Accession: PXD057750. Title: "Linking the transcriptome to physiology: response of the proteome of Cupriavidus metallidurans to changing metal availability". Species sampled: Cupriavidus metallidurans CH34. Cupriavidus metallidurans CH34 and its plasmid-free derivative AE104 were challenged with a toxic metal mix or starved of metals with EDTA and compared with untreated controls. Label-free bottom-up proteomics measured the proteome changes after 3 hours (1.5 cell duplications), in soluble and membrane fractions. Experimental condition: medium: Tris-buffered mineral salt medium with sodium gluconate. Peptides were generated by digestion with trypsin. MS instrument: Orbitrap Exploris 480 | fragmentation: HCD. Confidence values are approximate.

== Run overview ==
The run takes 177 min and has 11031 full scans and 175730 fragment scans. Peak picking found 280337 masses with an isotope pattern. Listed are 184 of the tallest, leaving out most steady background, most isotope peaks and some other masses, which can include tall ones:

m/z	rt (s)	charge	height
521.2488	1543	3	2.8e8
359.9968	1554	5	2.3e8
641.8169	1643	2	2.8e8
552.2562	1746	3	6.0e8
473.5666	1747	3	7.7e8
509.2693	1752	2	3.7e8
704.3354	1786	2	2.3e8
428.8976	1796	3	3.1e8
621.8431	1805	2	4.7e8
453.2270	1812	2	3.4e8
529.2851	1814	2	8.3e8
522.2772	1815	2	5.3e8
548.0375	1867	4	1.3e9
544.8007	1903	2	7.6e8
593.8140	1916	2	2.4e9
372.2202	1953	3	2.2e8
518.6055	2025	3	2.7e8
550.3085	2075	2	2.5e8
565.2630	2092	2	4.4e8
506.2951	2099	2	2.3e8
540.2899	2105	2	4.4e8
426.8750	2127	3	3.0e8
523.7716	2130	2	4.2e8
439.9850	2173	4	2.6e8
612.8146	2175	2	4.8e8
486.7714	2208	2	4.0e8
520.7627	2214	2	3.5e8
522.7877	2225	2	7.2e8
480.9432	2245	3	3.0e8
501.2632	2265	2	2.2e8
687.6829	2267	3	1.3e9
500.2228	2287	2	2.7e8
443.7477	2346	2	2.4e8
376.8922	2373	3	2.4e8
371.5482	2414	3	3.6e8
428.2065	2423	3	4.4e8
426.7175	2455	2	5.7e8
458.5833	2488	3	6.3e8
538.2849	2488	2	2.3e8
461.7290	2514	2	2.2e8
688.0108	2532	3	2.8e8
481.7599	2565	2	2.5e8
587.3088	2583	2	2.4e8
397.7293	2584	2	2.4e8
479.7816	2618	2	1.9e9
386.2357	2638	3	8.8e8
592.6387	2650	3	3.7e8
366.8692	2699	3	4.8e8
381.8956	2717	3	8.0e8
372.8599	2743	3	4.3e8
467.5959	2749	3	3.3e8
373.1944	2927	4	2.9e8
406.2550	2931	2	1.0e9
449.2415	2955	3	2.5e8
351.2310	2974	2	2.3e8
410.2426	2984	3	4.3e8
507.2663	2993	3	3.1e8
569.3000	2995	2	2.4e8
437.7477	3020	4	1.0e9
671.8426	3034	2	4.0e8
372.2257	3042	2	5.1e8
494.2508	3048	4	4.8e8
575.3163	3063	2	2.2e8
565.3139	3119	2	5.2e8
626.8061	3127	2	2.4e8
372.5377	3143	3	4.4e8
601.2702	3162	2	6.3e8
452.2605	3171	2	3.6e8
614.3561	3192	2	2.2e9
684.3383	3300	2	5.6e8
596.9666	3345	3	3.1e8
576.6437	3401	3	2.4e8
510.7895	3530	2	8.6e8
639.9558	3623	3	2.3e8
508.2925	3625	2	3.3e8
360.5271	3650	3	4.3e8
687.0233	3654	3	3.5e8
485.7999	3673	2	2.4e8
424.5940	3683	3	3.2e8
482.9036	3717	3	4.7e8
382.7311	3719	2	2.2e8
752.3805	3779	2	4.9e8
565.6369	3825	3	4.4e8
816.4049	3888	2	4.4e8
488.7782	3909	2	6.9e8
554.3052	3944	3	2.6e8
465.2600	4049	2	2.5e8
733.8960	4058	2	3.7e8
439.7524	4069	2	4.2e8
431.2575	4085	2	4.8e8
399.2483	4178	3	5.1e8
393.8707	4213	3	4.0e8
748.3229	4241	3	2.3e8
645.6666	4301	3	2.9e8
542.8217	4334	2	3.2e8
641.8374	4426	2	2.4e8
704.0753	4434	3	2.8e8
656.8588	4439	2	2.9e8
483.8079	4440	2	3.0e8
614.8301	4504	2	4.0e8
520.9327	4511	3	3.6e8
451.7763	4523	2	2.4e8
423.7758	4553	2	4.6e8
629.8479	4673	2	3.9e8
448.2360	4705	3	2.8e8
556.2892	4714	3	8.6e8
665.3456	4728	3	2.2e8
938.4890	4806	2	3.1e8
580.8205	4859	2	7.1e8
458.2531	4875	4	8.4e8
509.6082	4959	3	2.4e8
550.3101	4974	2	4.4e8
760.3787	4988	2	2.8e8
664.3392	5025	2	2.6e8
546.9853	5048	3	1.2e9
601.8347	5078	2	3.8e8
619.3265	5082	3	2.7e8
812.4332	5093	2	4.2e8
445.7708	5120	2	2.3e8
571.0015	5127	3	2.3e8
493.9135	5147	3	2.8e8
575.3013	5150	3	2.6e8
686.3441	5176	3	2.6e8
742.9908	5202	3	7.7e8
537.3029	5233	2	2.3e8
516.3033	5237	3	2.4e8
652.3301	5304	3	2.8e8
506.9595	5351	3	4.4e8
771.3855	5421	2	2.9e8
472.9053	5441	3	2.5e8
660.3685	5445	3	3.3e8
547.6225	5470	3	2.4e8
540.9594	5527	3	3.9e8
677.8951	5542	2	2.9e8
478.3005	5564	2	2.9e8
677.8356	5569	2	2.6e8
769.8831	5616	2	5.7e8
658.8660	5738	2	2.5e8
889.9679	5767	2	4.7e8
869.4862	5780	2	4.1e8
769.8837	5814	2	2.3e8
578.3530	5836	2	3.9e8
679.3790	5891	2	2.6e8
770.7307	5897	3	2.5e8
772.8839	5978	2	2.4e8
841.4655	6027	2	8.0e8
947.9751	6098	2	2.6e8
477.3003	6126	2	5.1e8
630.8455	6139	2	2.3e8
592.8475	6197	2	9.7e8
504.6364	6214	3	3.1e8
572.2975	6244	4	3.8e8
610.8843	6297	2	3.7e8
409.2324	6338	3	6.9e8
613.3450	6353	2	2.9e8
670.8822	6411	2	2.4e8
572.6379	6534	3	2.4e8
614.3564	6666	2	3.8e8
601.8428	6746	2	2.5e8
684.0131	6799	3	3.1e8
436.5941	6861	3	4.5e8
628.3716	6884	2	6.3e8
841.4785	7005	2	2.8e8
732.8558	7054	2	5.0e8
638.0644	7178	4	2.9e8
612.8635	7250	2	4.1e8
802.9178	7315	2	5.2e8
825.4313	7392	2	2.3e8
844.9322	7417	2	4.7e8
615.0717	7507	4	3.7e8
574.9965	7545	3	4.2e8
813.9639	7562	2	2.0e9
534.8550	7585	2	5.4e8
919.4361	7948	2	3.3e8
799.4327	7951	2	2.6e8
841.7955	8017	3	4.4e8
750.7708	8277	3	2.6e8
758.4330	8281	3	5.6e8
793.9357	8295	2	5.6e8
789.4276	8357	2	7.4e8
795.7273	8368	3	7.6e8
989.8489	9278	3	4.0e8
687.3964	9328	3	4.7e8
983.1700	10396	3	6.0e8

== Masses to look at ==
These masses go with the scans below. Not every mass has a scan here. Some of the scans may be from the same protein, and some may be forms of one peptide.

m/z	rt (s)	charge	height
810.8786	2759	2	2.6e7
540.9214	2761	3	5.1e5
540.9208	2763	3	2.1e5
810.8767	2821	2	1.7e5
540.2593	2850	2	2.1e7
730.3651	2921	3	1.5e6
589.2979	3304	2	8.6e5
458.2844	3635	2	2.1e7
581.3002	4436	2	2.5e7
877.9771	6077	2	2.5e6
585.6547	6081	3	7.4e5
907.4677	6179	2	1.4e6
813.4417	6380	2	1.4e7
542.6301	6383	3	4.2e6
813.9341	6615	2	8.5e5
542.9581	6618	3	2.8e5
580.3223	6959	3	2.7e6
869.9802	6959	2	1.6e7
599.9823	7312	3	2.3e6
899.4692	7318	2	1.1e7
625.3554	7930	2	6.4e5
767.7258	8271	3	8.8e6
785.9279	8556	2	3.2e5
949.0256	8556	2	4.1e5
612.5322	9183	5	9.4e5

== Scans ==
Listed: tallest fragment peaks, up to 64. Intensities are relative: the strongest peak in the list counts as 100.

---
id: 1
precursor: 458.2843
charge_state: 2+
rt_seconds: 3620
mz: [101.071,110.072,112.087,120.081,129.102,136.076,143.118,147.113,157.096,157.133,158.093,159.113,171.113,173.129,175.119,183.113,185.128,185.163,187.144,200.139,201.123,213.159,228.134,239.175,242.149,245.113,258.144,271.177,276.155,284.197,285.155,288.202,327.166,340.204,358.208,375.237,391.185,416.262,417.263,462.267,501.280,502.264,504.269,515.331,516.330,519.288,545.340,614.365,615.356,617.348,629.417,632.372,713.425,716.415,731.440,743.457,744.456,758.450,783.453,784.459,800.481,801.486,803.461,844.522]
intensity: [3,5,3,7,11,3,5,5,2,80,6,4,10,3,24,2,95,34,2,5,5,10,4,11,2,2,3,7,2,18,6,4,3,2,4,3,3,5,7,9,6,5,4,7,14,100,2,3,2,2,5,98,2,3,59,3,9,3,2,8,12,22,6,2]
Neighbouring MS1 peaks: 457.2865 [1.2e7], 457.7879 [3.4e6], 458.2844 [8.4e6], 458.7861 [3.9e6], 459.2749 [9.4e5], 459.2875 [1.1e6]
Candidates, best first:
  ALVIGSSLR, probability 99%
Assigned peaks:
immonium R-17 112.087
internal IG-28 143.118
a2 157.133
y1-17 158.093
internal IG 171.113
internal SL-28 173.129
y1 175.119
internal SL-18 183.113
b2 185.128
internal LV-28 185.163
internal SL 201.123
internal LV 213.159
internal IGS 258.144
y2-17 271.177
b3 284.197
y2 288.202
y3-17 358.208
y3 375.237
y4 462.267
y5-18 501.280
y5-17 502.264
y5 519.288
y6-18 614.365
y6 632.372
y7-18 713.425
y7 731.440
y8 844.522

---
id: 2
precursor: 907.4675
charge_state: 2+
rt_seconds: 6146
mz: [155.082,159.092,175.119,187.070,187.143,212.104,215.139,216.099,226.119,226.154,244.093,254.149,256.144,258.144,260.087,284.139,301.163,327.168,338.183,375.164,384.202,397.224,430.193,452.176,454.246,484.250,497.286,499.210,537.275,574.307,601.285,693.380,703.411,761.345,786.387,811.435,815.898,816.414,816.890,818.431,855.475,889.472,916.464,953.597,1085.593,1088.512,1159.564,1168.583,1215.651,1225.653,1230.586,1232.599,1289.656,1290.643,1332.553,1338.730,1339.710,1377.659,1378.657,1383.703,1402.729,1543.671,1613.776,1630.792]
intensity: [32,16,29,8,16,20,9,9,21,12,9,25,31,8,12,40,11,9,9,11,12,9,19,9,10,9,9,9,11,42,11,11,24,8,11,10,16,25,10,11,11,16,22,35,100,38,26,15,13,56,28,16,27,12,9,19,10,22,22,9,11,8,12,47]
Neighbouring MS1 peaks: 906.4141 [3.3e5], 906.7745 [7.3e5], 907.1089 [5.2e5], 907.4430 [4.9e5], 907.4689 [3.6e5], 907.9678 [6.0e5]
Candidates, best first:
  GAPWLGM[Oxidation]PVADVSTLQR, probability 99%
Assigned peaks:
immonium W 159.092
y1 175.119
b3 226.119
internal PWL 397.224
internal PWLG 454.246
y6 703.411
y14-17^2 786.387
y7 818.431
y8 889.472
y10 1085.593
y12-64 1225.653
y12 1289.656
y13-64 1338.730
y13 1402.729
Looks chimeric with: SGLSGDATATNIPGVFAAGDVQDHVYR, 3+, precursor 906.77. Ions: b3 258.144, y2 338.183, y4 574.307, y7 916.464, y9 1088.512, y11 1230.586, y12 1377.659, y15 1630.792

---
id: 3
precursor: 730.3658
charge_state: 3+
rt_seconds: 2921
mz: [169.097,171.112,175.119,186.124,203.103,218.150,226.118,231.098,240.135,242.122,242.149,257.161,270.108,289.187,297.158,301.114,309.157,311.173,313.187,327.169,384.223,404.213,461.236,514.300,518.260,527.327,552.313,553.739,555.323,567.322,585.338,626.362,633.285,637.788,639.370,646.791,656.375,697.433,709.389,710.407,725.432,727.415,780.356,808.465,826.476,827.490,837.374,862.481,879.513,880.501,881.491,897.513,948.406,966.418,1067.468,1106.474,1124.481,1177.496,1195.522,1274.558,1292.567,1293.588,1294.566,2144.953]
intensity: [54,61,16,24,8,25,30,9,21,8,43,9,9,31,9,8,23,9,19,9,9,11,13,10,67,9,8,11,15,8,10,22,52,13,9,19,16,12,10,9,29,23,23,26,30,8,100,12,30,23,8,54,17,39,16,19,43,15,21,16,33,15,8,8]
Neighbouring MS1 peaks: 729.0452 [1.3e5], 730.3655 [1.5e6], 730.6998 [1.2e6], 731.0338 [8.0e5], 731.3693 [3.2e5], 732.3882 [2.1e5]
Candidates, best first:
  AVAAAK[Carbamidomethyl]GVTAPAGTEGFDGGDAAK, probability 75%
  something unlisted, probability 25%
Assigned peaks:
internal AP 169.097
b2 171.112
internal TE-28 203.103
y2 218.150
internal PAG 226.118
internal TE 231.098
internal APA 240.135
b3 242.149
internal AK[Carbamidomethyl] 257.161
y3 289.187
internal APAG 297.158
internal GGDA 301.114
b4 313.187
internal PAGT 327.169
b5 384.223
y4 404.213
y5 461.236
y6 518.260
b6-17 552.313
y12-18^2 553.739
b7 626.362
y7 633.285
y14-18^2 637.788
y14^2 646.791
a8 697.433
b8 725.432
y8 780.356
b9-18 808.465
b9 826.476
y9 837.374
b10-18 879.513
b10-17 880.501
b10 897.513
y10-18 948.406
y10 966.418
y11 1067.468
y12-18 1106.474
y12 1124.481
y13-18 1177.496
y13 1195.522
y14-18 1274.558
y14 1292.567

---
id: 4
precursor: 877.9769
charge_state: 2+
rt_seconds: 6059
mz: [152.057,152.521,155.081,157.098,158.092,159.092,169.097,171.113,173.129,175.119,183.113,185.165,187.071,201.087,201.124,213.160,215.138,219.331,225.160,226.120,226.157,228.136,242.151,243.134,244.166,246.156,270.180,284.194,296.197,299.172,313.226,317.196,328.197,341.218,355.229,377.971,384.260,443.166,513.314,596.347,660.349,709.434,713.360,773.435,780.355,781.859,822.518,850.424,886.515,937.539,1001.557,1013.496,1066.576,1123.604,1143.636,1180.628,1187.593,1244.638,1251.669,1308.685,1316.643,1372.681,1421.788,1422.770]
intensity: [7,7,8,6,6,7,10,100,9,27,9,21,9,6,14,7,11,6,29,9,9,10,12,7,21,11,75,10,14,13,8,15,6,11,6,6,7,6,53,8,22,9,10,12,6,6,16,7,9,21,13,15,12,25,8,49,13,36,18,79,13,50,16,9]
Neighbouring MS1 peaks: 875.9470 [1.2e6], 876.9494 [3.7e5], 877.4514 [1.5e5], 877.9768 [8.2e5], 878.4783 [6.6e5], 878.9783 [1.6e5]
Candidates, best first:
  VAVIGAGGEDLLM[Oxidation]PVAAR, probability 99%
Assigned peaks:
y1-17 158.092
b2 171.113
y1 175.119
internal VI-28 185.165
internal GE 187.071
internal VI 213.160
internal IGA 242.151
y2 246.156
b3 270.180
internal AVI 284.194
internal IGAG 299.172
y3 317.196
internal AVIG 341.218
y5 513.314
y6-64 596.347
y6 660.349
y7-64 709.434
y7 773.435
y8-64 822.518
y8 886.515
y9 1001.557
y11-64 1123.604
y12-64 1180.628
y11 1187.593
y12 1244.638
y13-64 1251.669
y14-64 1308.685
y14 1372.681

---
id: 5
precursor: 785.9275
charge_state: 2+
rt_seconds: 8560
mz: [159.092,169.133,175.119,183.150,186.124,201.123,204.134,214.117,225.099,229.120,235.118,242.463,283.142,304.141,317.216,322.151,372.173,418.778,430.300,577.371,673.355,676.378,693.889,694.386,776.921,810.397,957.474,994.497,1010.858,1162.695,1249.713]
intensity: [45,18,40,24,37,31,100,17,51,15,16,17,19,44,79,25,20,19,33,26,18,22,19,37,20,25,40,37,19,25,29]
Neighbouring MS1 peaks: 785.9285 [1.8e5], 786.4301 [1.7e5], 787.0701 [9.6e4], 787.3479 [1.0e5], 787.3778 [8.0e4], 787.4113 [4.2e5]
Candidates, best first:
  SPHSTLEELFLLGK, probability 99%
Assigned peaks:
y2-18 186.124
y2 204.134
internal HS 225.099
internal PH 235.118
b3-18 304.141
y3 317.216
b3 322.151
y4 430.300
y5 577.371
y12^2 693.889
parent-18^2 776.921
b9 994.497
y10 1162.695
y11 1249.713

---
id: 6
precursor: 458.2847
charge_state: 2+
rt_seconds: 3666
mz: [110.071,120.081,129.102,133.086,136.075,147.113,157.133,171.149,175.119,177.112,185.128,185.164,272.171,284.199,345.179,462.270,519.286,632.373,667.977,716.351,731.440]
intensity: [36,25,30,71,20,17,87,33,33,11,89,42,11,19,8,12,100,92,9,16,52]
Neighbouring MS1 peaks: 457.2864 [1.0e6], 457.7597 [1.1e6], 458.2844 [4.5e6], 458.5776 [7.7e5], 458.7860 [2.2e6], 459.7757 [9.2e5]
The same precursor as scan 1. Shared peaks include that scan's b2, b3, y1, y4, y5, y6 and y7.
Candidates, best first:
  ALVIGSSLR, probability 99%
Assigned peaks:
a2 157.133
y1 175.119
b2 185.128
b3 284.199
internal IGSS 345.179
y4 462.270
y5 519.286
y6 632.373
y7 731.440

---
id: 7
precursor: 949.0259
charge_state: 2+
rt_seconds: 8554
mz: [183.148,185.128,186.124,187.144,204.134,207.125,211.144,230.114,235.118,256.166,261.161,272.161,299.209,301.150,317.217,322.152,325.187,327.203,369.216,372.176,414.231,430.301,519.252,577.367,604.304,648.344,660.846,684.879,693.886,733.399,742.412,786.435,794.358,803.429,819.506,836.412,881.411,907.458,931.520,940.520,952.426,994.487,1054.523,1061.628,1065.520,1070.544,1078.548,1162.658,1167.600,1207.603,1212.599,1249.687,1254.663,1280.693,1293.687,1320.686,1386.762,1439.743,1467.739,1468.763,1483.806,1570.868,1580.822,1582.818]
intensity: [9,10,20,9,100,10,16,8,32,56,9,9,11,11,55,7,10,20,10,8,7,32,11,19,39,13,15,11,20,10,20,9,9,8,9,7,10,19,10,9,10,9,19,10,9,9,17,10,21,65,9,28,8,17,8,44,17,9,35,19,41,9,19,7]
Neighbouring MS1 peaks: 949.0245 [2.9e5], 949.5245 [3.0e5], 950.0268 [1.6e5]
Relative to scan 5, the neutral mass is about 326.20 Da heavier. The two peak together, so the shorter may have broken off the longer in the ion source. Shared peaks include that scan's y2, y3, y4, y5, y11 and y12^2. Shifted by that mass: scan 5's b3 to 648.344 (b7 here), b9 to 1320.686 (b13 here).
Candidates, best first:
  AALASPHSTLEELFLLGK, probability 99%
Assigned peaks:
internal AL 185.128
y2-18 186.124
y2 204.134
internal PH-28 207.125
internal PH 235.118
b3 256.166
internal LF 261.161
internal LAS 272.161
y3-18 299.209
y3 317.217
internal SPH 322.152
b4 327.203
internal LASP 369.216
internal LEE 372.176
b5 414.231
y4 430.301
y5 577.367
b12^2 604.304
b7 648.344
b13^2 660.846
y12-18^2 684.879
y12^2 693.886
y13-18^2 733.399
y13^2 742.412
y7 819.506
b9 836.412
y8-17 931.520
parent-17^2 940.520
y9 1061.628
b11 1078.548
y10 1162.658
b12 1207.603
y11 1249.687
b13 1320.686
y12 1386.762
a14 1439.743
b14 1467.739
y13 1483.806
y14 1570.868
b15 1580.822

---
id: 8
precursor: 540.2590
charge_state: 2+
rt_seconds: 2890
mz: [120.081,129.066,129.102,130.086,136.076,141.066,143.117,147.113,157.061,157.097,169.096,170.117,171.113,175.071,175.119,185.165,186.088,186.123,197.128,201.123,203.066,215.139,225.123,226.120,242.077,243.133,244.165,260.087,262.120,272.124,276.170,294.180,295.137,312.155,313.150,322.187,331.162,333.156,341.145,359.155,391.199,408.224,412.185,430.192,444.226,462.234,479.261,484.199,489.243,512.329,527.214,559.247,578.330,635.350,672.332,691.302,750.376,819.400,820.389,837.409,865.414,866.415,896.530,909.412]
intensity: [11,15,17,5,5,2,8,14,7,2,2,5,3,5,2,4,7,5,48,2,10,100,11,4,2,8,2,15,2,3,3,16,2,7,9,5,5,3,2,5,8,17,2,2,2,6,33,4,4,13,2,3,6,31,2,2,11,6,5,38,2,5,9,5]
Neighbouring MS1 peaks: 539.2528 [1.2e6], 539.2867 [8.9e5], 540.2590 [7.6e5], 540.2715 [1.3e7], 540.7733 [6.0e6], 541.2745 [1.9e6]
Candidates, best first:
  GLGSDNVDFR, probability 90%
Assigned peaks:
immonium F 120.081
a2 143.117
b2 171.113
y1 175.119
y2 322.187
b5-18 412.185
b5 430.192
b6-17 527.214
y8 909.412

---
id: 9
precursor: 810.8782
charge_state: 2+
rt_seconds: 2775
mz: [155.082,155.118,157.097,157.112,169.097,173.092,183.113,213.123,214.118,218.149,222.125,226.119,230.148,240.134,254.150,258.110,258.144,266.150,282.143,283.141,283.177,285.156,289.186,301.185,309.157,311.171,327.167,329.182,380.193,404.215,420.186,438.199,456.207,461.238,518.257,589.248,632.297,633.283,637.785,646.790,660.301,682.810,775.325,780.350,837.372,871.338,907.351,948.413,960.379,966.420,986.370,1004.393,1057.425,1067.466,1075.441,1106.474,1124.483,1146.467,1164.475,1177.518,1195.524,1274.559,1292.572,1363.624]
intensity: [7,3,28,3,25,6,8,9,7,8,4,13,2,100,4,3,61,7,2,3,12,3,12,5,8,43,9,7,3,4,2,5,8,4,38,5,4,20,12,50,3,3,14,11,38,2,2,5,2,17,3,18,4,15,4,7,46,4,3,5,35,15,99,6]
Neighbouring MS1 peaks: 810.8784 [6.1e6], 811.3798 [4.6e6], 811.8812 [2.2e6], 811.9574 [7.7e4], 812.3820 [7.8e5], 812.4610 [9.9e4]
Candidates, best first:
  GVTAPAGTEGFDGGDAAK, probability 99%
Assigned peaks:
internal TA-18 155.082
b2 157.097
internal AP 169.097
internal TA 173.092
y2 218.149
internal PAG 226.119
a3 230.148
b3-18 240.134
internal DAA 258.110
b3 258.144
y3 289.186
a4 301.185
b4-18 311.171
internal PAGT 327.167
b4 329.182
y4 404.215
internal PAGTE 456.207
y5 461.238
y6 518.257
y7 633.283
y14-18^2 637.785
y14^2 646.790
y8 780.350
y9 837.372
y10-18 948.413
y10 966.420
y11 1067.466
y12-18 1106.474
y12 1124.483
y13-18 1177.518
y13 1195.524
y14-18 1274.559
y14 1292.572

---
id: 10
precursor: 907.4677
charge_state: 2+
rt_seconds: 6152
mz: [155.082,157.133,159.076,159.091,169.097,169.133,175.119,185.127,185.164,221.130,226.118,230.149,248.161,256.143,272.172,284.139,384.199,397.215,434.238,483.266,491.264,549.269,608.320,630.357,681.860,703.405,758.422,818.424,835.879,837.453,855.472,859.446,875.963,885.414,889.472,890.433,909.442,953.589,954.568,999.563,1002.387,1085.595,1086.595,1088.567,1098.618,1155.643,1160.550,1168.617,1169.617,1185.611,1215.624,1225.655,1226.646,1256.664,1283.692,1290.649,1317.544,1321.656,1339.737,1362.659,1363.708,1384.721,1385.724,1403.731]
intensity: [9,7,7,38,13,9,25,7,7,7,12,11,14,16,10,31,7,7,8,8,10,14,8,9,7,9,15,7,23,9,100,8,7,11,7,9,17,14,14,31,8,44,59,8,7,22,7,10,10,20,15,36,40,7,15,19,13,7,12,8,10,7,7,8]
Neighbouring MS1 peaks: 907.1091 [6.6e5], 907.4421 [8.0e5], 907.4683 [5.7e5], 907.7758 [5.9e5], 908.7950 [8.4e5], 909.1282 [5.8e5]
The same precursor as scan 2 and at about the same time. The peaks in common include scan 2's b3, y1, y6, y7, y8 and y10.
Candidates, best first:
  GAPWLGM[Oxidation]PVADVSTLQR, probability 90%
Assigned peaks:
immonium W 159.091
y1 175.119
b3 226.118
y6 703.405
y7 818.424
y8 889.472
y10 1085.595
y10 iso1 1086.595
y11-17 1215.624
y12-64 1225.655
y13-18 1384.721
y13-17 1385.724

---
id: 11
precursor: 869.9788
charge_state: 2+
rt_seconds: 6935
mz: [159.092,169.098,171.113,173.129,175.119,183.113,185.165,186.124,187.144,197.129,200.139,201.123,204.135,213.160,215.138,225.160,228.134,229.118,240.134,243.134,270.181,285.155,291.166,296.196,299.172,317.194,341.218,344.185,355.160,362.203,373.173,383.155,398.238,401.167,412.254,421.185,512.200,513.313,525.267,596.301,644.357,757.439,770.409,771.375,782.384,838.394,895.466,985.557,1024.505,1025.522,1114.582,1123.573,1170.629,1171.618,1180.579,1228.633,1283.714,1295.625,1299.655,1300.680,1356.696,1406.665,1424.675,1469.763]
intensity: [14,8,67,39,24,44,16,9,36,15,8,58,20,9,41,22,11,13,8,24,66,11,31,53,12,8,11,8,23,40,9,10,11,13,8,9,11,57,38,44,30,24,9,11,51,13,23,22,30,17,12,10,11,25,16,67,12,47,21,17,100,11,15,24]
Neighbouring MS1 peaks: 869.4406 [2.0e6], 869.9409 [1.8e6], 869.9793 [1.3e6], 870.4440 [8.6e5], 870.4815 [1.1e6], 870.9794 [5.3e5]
Compared with scan 4, the neutral mass is about 16.00 Da lighter. Recurring here: that scan's b2, b3, y1, y3 and y5. Shifted by that mass: that scan's y6 to 644.357, y7 to 757.439, y9 to 985.557, y11 to 1171.618, y12 to 1228.633.
Candidates, best first:
  VAVIGAGGEDLLMPVAAR, probability 99%
Assigned peaks:
b2 171.113
y1 175.119
b3 270.181
internal IGAG 299.172
y3 317.194
internal AVIG 341.218
y5 513.313
y6 644.357
y7 757.439
y9 985.557
y10 1114.582
y11 1171.618
y12 1228.633
y13 1299.655
y14 1356.696
y15 1469.763

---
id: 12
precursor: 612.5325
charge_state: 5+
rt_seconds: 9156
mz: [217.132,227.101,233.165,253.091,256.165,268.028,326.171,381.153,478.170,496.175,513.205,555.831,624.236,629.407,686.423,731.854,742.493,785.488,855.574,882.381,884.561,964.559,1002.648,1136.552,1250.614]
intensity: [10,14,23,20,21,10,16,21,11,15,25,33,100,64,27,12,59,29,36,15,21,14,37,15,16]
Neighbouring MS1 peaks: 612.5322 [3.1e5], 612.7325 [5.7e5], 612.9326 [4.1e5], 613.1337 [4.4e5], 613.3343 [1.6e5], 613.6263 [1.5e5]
Candidates, best first:
  DHGADQIAALASPHSTLEELFLLGK[Carbamidomethyl]LVR, probability 35%
  something unlisted, probability 65%
Assigned peaks:
b2 253.091
internal IAA 256.165
b4 381.153
b5-18 478.170
b5 496.175
b6 624.236
y5 629.407
y6 742.493
y7 855.574
y8 1002.648

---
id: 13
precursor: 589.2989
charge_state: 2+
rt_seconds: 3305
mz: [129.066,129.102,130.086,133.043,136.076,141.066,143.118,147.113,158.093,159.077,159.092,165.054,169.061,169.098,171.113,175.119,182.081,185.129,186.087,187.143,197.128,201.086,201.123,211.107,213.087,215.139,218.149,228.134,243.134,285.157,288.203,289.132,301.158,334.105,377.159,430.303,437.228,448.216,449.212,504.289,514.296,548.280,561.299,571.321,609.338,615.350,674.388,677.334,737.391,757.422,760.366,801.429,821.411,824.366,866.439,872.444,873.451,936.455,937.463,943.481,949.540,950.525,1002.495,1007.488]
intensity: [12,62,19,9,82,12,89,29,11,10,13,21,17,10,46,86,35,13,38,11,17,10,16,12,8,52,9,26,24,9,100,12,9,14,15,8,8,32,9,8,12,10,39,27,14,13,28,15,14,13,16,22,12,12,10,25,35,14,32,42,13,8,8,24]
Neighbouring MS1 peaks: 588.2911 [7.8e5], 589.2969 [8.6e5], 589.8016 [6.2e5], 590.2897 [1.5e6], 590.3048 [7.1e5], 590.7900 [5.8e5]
Candidates, best first:
  AVADM[Oxidation]LLSGER, probability 99%
Assigned peaks:
a2 143.118
y1-17 158.093
b2 171.113
y1 175.119
internal ADM[Oxidation] 334.105
y4 448.216
y5 561.299
y6 674.388
y7-64 757.422
y7 821.411
y8-64 872.444
y8 936.455
y9-64 943.481
y9 1007.488

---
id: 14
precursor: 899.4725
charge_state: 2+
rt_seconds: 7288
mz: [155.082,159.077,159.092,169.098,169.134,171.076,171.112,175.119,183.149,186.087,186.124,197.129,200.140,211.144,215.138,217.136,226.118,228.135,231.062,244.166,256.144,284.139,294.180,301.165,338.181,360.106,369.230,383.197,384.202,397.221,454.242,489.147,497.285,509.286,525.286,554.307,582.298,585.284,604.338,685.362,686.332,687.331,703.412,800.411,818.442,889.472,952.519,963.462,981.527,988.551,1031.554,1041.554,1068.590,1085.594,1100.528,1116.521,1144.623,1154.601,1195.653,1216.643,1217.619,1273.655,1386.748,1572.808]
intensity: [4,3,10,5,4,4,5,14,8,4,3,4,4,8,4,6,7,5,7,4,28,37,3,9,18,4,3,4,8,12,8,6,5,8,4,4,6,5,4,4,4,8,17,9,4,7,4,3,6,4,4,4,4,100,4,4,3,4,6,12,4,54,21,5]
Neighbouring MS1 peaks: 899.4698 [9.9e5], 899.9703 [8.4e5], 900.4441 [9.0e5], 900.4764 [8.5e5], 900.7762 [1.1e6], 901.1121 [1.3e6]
Compared with scan 2, the neutral mass is about 15.99 Da lighter. The peaks in common include that scan's b3, y1, y6, y7, y8 and y10. Shifted by that mass: scan 2's y12 to 1273.655, y13 to 1386.748.
Candidates, best first:
  GAPWLGMPVADVSTLQR, probability 99%
Assigned peaks:
immonium W 159.092
internal AP 169.098
internal PV-28 169.134
internal LG 171.112
y1 175.119
internal PV 197.129
internal TL 215.138
b3 226.118
internal PW-28 256.144
internal PW 284.139
internal PWL 397.221
internal PWLG 454.242
a5 497.285
b5 525.286
a6 554.307
b6 582.298
internal PWLGM 585.284
y5 604.338
y13-17^2 685.362
y6 703.412
y7-18 800.411
y7 818.442
y8 889.472
y9 988.551
y10 1085.594
y11 1216.643
y12 1273.655
y13 1386.748
y14 1572.808

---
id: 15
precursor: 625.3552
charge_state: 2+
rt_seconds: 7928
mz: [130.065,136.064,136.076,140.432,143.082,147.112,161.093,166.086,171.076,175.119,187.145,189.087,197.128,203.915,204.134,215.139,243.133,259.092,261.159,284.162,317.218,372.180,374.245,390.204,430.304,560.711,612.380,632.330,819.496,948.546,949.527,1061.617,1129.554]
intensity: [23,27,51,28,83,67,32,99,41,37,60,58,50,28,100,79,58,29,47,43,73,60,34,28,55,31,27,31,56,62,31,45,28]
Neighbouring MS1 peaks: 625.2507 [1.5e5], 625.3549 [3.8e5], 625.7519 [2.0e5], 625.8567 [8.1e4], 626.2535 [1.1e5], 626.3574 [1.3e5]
Against scan 5, this peptide measures about 321.14 Da lighter. Shared peaks include scan 5's y2, y3 and y4.
Candidates, best first:
  STLEELFLLGK, probability 99%
Assigned peaks:
y1 147.112
a2 161.093
b2-18 171.076
b2 189.087
y2 204.134
b3-18 284.162
y3 317.218
internal LFL 374.245
internal ELF 390.204
y4 430.304
y7 819.496
y8 948.546
y9 1061.617

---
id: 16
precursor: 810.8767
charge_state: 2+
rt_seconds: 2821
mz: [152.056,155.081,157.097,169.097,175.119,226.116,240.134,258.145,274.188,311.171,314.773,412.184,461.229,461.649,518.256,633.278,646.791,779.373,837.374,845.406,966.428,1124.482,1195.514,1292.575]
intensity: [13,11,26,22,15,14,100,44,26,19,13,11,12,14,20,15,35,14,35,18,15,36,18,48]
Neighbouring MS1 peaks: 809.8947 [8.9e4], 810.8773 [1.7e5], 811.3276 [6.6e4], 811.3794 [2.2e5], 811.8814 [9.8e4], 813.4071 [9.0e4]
Same precursor as scan 9. The peaks in common include scan 9's y6, y7, y9, y10, y12, y13, y14 and y14^2.
Candidates, best first:
  GVTAPAGTEGFDGGDAAK, probability 99%
Assigned peaks:
b2 157.097
internal AP 169.097
b3-18 240.134
b3 258.145
b4-18 311.171
y5 461.229
y6 518.256
y7 633.278
y14^2 646.791
y9 837.374
y10 966.428
y12 1124.482
y13 1195.514
y14 1292.575

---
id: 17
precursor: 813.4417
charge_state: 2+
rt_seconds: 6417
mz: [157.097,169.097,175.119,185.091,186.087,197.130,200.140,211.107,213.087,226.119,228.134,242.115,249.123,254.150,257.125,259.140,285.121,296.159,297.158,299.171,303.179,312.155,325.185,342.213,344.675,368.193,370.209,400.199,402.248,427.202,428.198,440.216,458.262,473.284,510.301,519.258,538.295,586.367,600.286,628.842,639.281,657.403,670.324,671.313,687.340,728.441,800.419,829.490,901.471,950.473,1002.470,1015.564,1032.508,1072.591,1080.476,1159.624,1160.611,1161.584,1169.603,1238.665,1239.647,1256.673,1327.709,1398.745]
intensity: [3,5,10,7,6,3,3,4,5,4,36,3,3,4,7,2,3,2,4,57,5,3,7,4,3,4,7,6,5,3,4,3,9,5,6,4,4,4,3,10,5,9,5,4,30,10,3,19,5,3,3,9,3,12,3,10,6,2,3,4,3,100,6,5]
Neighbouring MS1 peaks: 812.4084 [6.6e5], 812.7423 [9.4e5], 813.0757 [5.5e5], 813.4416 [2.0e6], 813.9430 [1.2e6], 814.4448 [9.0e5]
Candidates, best first:
  INAAPSGWTAALAGVAR, probability 99%
Assigned peaks:
internal GV 157.097
internal AP 169.097
y1 175.119
internal PS 185.091
internal NA 186.087
a2 200.140
b2-17 211.107
b2 228.134
internal PSG 242.115
internal NAA 257.125
b3 299.171
a4 342.213
b4 370.209
y4 402.248
y5 473.284
y6 586.367
y13^2 628.842
y7 657.403
y8 728.441
y9 829.490
y10 1015.564
y11 1072.591
y12 1159.624
y13-18 1238.665
y13-17 1239.647
y13 1256.673
y14 1327.709
y15 1398.745
Looks chimeric with: GLPAGAAPPTMPDVQMTIPASEQR, 3+, precursor 812.41. Ions: y2 303.179, b7 538.295, y6 687.340, y8 901.471, y9 1032.508

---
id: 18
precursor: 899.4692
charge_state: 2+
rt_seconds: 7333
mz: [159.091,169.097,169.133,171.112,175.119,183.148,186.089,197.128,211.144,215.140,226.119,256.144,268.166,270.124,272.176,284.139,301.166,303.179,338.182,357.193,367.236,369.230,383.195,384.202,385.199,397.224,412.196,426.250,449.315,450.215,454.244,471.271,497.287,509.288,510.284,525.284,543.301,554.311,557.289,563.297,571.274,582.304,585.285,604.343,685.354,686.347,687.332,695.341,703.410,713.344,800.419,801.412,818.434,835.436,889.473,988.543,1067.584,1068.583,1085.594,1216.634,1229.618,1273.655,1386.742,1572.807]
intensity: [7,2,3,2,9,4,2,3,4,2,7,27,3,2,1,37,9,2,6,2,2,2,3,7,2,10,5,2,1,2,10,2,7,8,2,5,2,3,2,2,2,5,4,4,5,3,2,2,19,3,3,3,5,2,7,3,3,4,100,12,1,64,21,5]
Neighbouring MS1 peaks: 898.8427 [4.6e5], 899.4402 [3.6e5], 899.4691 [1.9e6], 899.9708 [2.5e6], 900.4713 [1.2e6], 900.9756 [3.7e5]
Same precursor as scan 14. Recurring here: scan 14's y7, y8, y9, y10, y11, y12, y13 and y14.
Candidates, best first:
  GAPWLGMPVADVSTLQR, probability 99%
Assigned peaks:
immonium W 159.091
internal AP 169.097
internal PV-28 169.133
internal LG 171.112
y1 175.119
internal PV 197.128
internal TL 215.140
b3 226.119
internal PW-28 256.144
internal PVA 268.166
internal PW 284.139
y2 303.179
internal WLG 357.193
internal PVAD 383.195
a4 384.202
internal PWL 397.224
b4 412.196
internal PWLG 454.244
a5 497.287
b5 525.284
y10^2 543.301
a6 554.311
b6 582.304
internal PWLGM 585.285
y5 604.343
a7 685.354
y6 703.410
b7 713.344
y7-18 800.419
y7-17 801.412
y7 818.434
y15^2 835.436
y8 889.473
y9 988.543
y10-18 1067.584
y10-18 iso1 1068.583
y10 1085.594
y11 1216.634
y12 1273.655
y13 1386.742
y14 1572.807

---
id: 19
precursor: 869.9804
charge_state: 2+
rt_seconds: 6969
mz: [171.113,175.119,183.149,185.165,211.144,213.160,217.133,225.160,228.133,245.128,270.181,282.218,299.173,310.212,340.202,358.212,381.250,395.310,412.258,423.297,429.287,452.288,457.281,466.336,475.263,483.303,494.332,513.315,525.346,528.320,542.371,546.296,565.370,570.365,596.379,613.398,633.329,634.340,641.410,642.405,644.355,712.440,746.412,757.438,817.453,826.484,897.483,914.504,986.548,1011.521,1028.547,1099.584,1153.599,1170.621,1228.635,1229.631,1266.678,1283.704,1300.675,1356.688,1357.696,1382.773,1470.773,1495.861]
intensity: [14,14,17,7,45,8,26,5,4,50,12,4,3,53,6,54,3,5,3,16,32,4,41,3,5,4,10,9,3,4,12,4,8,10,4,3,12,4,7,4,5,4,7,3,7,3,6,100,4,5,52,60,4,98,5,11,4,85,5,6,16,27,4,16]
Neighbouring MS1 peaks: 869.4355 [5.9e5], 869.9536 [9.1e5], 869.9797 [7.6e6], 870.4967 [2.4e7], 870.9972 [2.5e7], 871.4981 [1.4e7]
Same precursor as scan 11. The peaks in common include that scan's b2, b3, y1, y5, y6, y7, y12 and y14.
Candidates, best first:
  VAVIGAGGEDLLMPVAAR, probability 90%
Assigned peaks:
b2 171.113
y1 175.119
b3 270.181
y5 513.315
y6 644.355
y7 757.438
y11-18 1153.599
y12 1228.635
y14 1356.688

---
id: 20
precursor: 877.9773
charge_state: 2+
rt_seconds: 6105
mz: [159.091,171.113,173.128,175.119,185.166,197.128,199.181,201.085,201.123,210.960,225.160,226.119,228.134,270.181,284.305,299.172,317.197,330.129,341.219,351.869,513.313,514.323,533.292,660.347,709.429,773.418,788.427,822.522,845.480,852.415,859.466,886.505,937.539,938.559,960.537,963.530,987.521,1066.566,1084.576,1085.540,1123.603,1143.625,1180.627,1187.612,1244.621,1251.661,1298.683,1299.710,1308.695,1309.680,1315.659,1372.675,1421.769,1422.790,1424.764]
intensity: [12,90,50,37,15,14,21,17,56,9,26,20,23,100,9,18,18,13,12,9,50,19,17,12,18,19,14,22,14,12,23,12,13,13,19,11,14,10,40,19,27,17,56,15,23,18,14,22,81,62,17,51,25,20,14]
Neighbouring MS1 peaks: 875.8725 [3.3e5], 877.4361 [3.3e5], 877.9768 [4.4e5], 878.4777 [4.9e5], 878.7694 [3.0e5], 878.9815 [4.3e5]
Same precursor as scan 4. Shared peaks include that scan's y1, y3, y5, y6, y8, y11, y12 and y14.
Candidates, best first:
  VAVIGAGGEDLLM[Oxidation]PVAAR, probability 99%
Assigned peaks:
b2 171.113
y1 175.119
b3 270.181
internal IGAG 299.172
y3 317.197
internal AVIG 341.219
y5 513.313
y6 660.347
y7-64 709.429
y8-64 822.522
y8 886.505
y9-64 937.539
y11-64 1123.603
y12-64 1180.627
y11 1187.612
y12 1244.621
y13-64 1251.661
y14-64 1308.695
y13 1315.659
y14 1372.675
y15-64 1421.769
Looks chimeric with: LISGEWTGTM[Oxidation]NLTEPQAGSDLAAVR, 3+, precursor 878.43. Ions: y8 788.427, y9 859.466, y10 987.521, y11 1084.576

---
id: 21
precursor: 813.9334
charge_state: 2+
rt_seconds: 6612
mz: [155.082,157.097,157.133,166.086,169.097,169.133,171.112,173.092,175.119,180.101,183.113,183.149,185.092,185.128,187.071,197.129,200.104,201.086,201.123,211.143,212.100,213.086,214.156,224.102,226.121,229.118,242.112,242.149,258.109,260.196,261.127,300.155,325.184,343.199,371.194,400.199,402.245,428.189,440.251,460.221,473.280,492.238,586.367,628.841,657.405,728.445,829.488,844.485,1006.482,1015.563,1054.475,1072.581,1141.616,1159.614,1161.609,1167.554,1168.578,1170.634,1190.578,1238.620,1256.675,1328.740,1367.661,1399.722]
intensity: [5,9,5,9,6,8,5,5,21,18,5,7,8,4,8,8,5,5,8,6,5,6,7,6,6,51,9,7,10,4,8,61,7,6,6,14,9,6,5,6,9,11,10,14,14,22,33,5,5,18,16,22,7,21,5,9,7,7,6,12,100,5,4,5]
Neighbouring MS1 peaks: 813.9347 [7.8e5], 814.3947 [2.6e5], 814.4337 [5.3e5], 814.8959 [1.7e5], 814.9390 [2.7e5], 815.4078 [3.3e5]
Compared with scan 17, this peptide measures about 0.98 Da heavier. The peaks in common include that scan's y7, y8, y9, y10, y11, y12, y13 and y13^2. Shifted by that mass: that scan's b2 to 229.118, b3 to 300.155, b4 to 371.194.
Candidates, best first:
  IN[Deamidated]AAPSGWTAALAGVAR, probability 95%
Assigned peaks:
internal TA-18 155.082
internal GV 157.097
internal AL-28 157.133
internal AP 169.097
internal VA 171.112
internal TA 173.092
y1 175.119
internal PS 185.092
internal AL 185.128
internal N[Deamidated]A 187.071
a2 201.123
internal PSG-18 224.102
b2 229.118
internal PSG 242.112
internal LAG 242.149
internal N[Deamidated]AA 258.109
b3 300.155
a4 343.199
b4 371.194
y4 402.245
y5 473.280
y6 586.367
y13^2 628.841
y7 657.405
y8 728.445
y9 829.488
y10 1015.563
y11 1072.581
y12-18 1141.616
y12 1159.614
y13 1256.675

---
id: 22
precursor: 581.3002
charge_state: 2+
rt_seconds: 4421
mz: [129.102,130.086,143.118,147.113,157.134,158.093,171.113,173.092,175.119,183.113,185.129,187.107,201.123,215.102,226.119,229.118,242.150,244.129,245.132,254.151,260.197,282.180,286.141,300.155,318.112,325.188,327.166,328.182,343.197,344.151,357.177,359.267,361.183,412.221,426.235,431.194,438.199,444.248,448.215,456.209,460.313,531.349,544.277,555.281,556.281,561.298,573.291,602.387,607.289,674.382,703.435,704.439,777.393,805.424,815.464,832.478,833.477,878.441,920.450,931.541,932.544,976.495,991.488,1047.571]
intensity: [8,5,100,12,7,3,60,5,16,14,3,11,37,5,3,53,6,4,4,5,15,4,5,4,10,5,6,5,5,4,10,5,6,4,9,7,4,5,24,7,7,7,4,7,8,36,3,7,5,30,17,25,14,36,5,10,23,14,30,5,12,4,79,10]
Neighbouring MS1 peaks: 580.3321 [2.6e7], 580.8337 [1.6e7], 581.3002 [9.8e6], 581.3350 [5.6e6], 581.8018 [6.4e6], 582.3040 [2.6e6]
Against scan 13, this peptide measures about 16.00 Da lighter. The peaks in common include that scan's b2, y1, y4, y5 and y6. Moved by the same mass: scan 13's y7 to 805.424, y8 to 920.450, y9 to 991.488.
Candidates, best first:
  AVADMLLSGER, probability 99%
Assigned peaks:
a2 143.118
y1-17 158.093
b2 171.113
y1 175.119
internal LS-18 183.113
internal LS 201.123
b3 242.150
internal ML 245.132
internal VAD 286.141
internal ADM 318.112
b4 357.177
y3 361.183
internal ADML 431.194
y4 448.215
y5-17 544.277
y5 561.298
y6 674.382
y7 805.424
y8 920.450
y9 991.488
Looks chimeric with: LDVETAATVIK, 2+, precursor 580.33. Ions: y1 147.113, b2 229.118, y2 260.197, y3 359.267, y4 460.313, y5 531.349, y6 602.387, y7 703.435, y8 832.478, y9 931.541

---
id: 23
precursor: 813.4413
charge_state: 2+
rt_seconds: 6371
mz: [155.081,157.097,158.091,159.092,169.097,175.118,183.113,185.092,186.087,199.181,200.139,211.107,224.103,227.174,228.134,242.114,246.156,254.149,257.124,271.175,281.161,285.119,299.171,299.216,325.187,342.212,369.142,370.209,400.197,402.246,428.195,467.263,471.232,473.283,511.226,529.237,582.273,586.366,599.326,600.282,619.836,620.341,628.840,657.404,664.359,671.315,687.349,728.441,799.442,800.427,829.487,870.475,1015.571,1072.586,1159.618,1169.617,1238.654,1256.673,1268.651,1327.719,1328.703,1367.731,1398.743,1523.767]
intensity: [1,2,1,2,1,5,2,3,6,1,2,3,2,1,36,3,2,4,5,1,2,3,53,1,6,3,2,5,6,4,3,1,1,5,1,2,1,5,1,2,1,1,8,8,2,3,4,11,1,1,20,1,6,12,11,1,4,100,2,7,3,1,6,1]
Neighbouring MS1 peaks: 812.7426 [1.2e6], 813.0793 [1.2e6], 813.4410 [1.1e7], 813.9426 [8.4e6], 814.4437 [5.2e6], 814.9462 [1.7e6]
The same precursor as scan 17. Recurring here: that scan's y9, y10, y11, y12, y13, y13^2, y14 and y15.
Candidates, best first:
  INAAPSGWTAALAGVAR, probability 99%
Assigned peaks:
internal GV 157.097
y1-17 158.091
immonium W 159.092
internal AP 169.097
y1 175.118
internal PS 185.092
internal NA 186.087
a2 200.139
b2-17 211.107
internal PSG-18 224.103
b2 228.134
internal PSG 242.114
y2 246.156
internal NAA 257.124
a3 271.175
b3-18 281.161
b3 299.171
a4 342.212
b4 370.209
y4 402.246
internal PSGW 428.195
b5 467.263
y5 473.283
internal PSGWT 529.237
y6 586.366
y13-18^2 619.836
y13-18^2 iso1 620.341
y13^2 628.840
y7 657.404
y14^2 664.359
y8 728.441
y9 829.487
y10 1015.571
y11 1072.586
y12 1159.618
y13-18 1238.654
y13 1256.673
y14 1327.719
y15 1398.743

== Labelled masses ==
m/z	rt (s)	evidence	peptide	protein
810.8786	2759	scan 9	GVTAPAGTEGFDGGDAAK	nuoG
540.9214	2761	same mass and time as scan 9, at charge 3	GVTAPAGTEGFDGGDAAK	nuoG
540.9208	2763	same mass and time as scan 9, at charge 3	GVTAPAGTEGFDGGDAAK	nuoG
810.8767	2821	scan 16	GVTAPAGTEGFDGGDAAK	nuoG
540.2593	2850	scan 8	GLGSDNVDFR	nuoG
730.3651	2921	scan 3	AVAAAK[Carbamidomethyl]GVTAPAGTEGFDGGDAAK (uncertain)	nuoG, if the peptide is right
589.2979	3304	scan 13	AVADM[Oxidation]LLSGER	nuoG
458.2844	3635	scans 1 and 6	ALVIGSSLR	nuoG
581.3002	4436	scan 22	AVADMLLSGER	nuoG
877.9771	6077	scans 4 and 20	VAVIGAGGEDLLM[Oxidation]PVAAR	nuoG
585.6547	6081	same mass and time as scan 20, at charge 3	VAVIGAGGEDLLM[Oxidation]PVAAR	nuoG
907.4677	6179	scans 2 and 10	GAPWLGM[Oxidation]PVADVSTLQR	nuoG
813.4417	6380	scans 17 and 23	INAAPSGWTAALAGVAR	nuoG
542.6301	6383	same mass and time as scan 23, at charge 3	INAAPSGWTAALAGVAR	nuoG
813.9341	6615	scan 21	IN[Deamidated]AAPSGWTAALAGVAR	nuoG
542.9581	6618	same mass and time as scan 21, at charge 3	IN[Deamidated]AAPSGWTAALAGVAR	nuoG
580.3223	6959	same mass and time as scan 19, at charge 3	VAVIGAGGEDLLMPVAAR	nuoG
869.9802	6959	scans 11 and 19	VAVIGAGGEDLLMPVAAR	nuoG
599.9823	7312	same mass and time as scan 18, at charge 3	GAPWLGMPVADVSTLQR	nuoG
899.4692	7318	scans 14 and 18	GAPWLGMPVADVSTLQR	nuoG
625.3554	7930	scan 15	STLEELFLLGK	nuoG
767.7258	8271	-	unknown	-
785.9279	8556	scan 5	SPHSTLEELFLLGK	nuoG
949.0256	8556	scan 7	AALASPHSTLEELFLLGK	nuoG
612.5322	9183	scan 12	DHGADQIAALASPHSTLEELFLLGK[Carbamidomethyl]LVR (only a guess)	nuoG, if the peptide is right

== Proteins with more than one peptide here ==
- Scans 1, 2, 4, 5, 6, 7, 8, 9, 10, 11, 13, 14, 15, 16, 17, 18, 19, 20, 21, 22 and 23: 10 peptides of NADH-quinone oxidoreductase (nuoG, Q1LPV7). These scans cover residues 314-331, 335-344, 356-381, 401-435 and 442-470 of its 790 residues. Scans 3 and 12 may belong here too.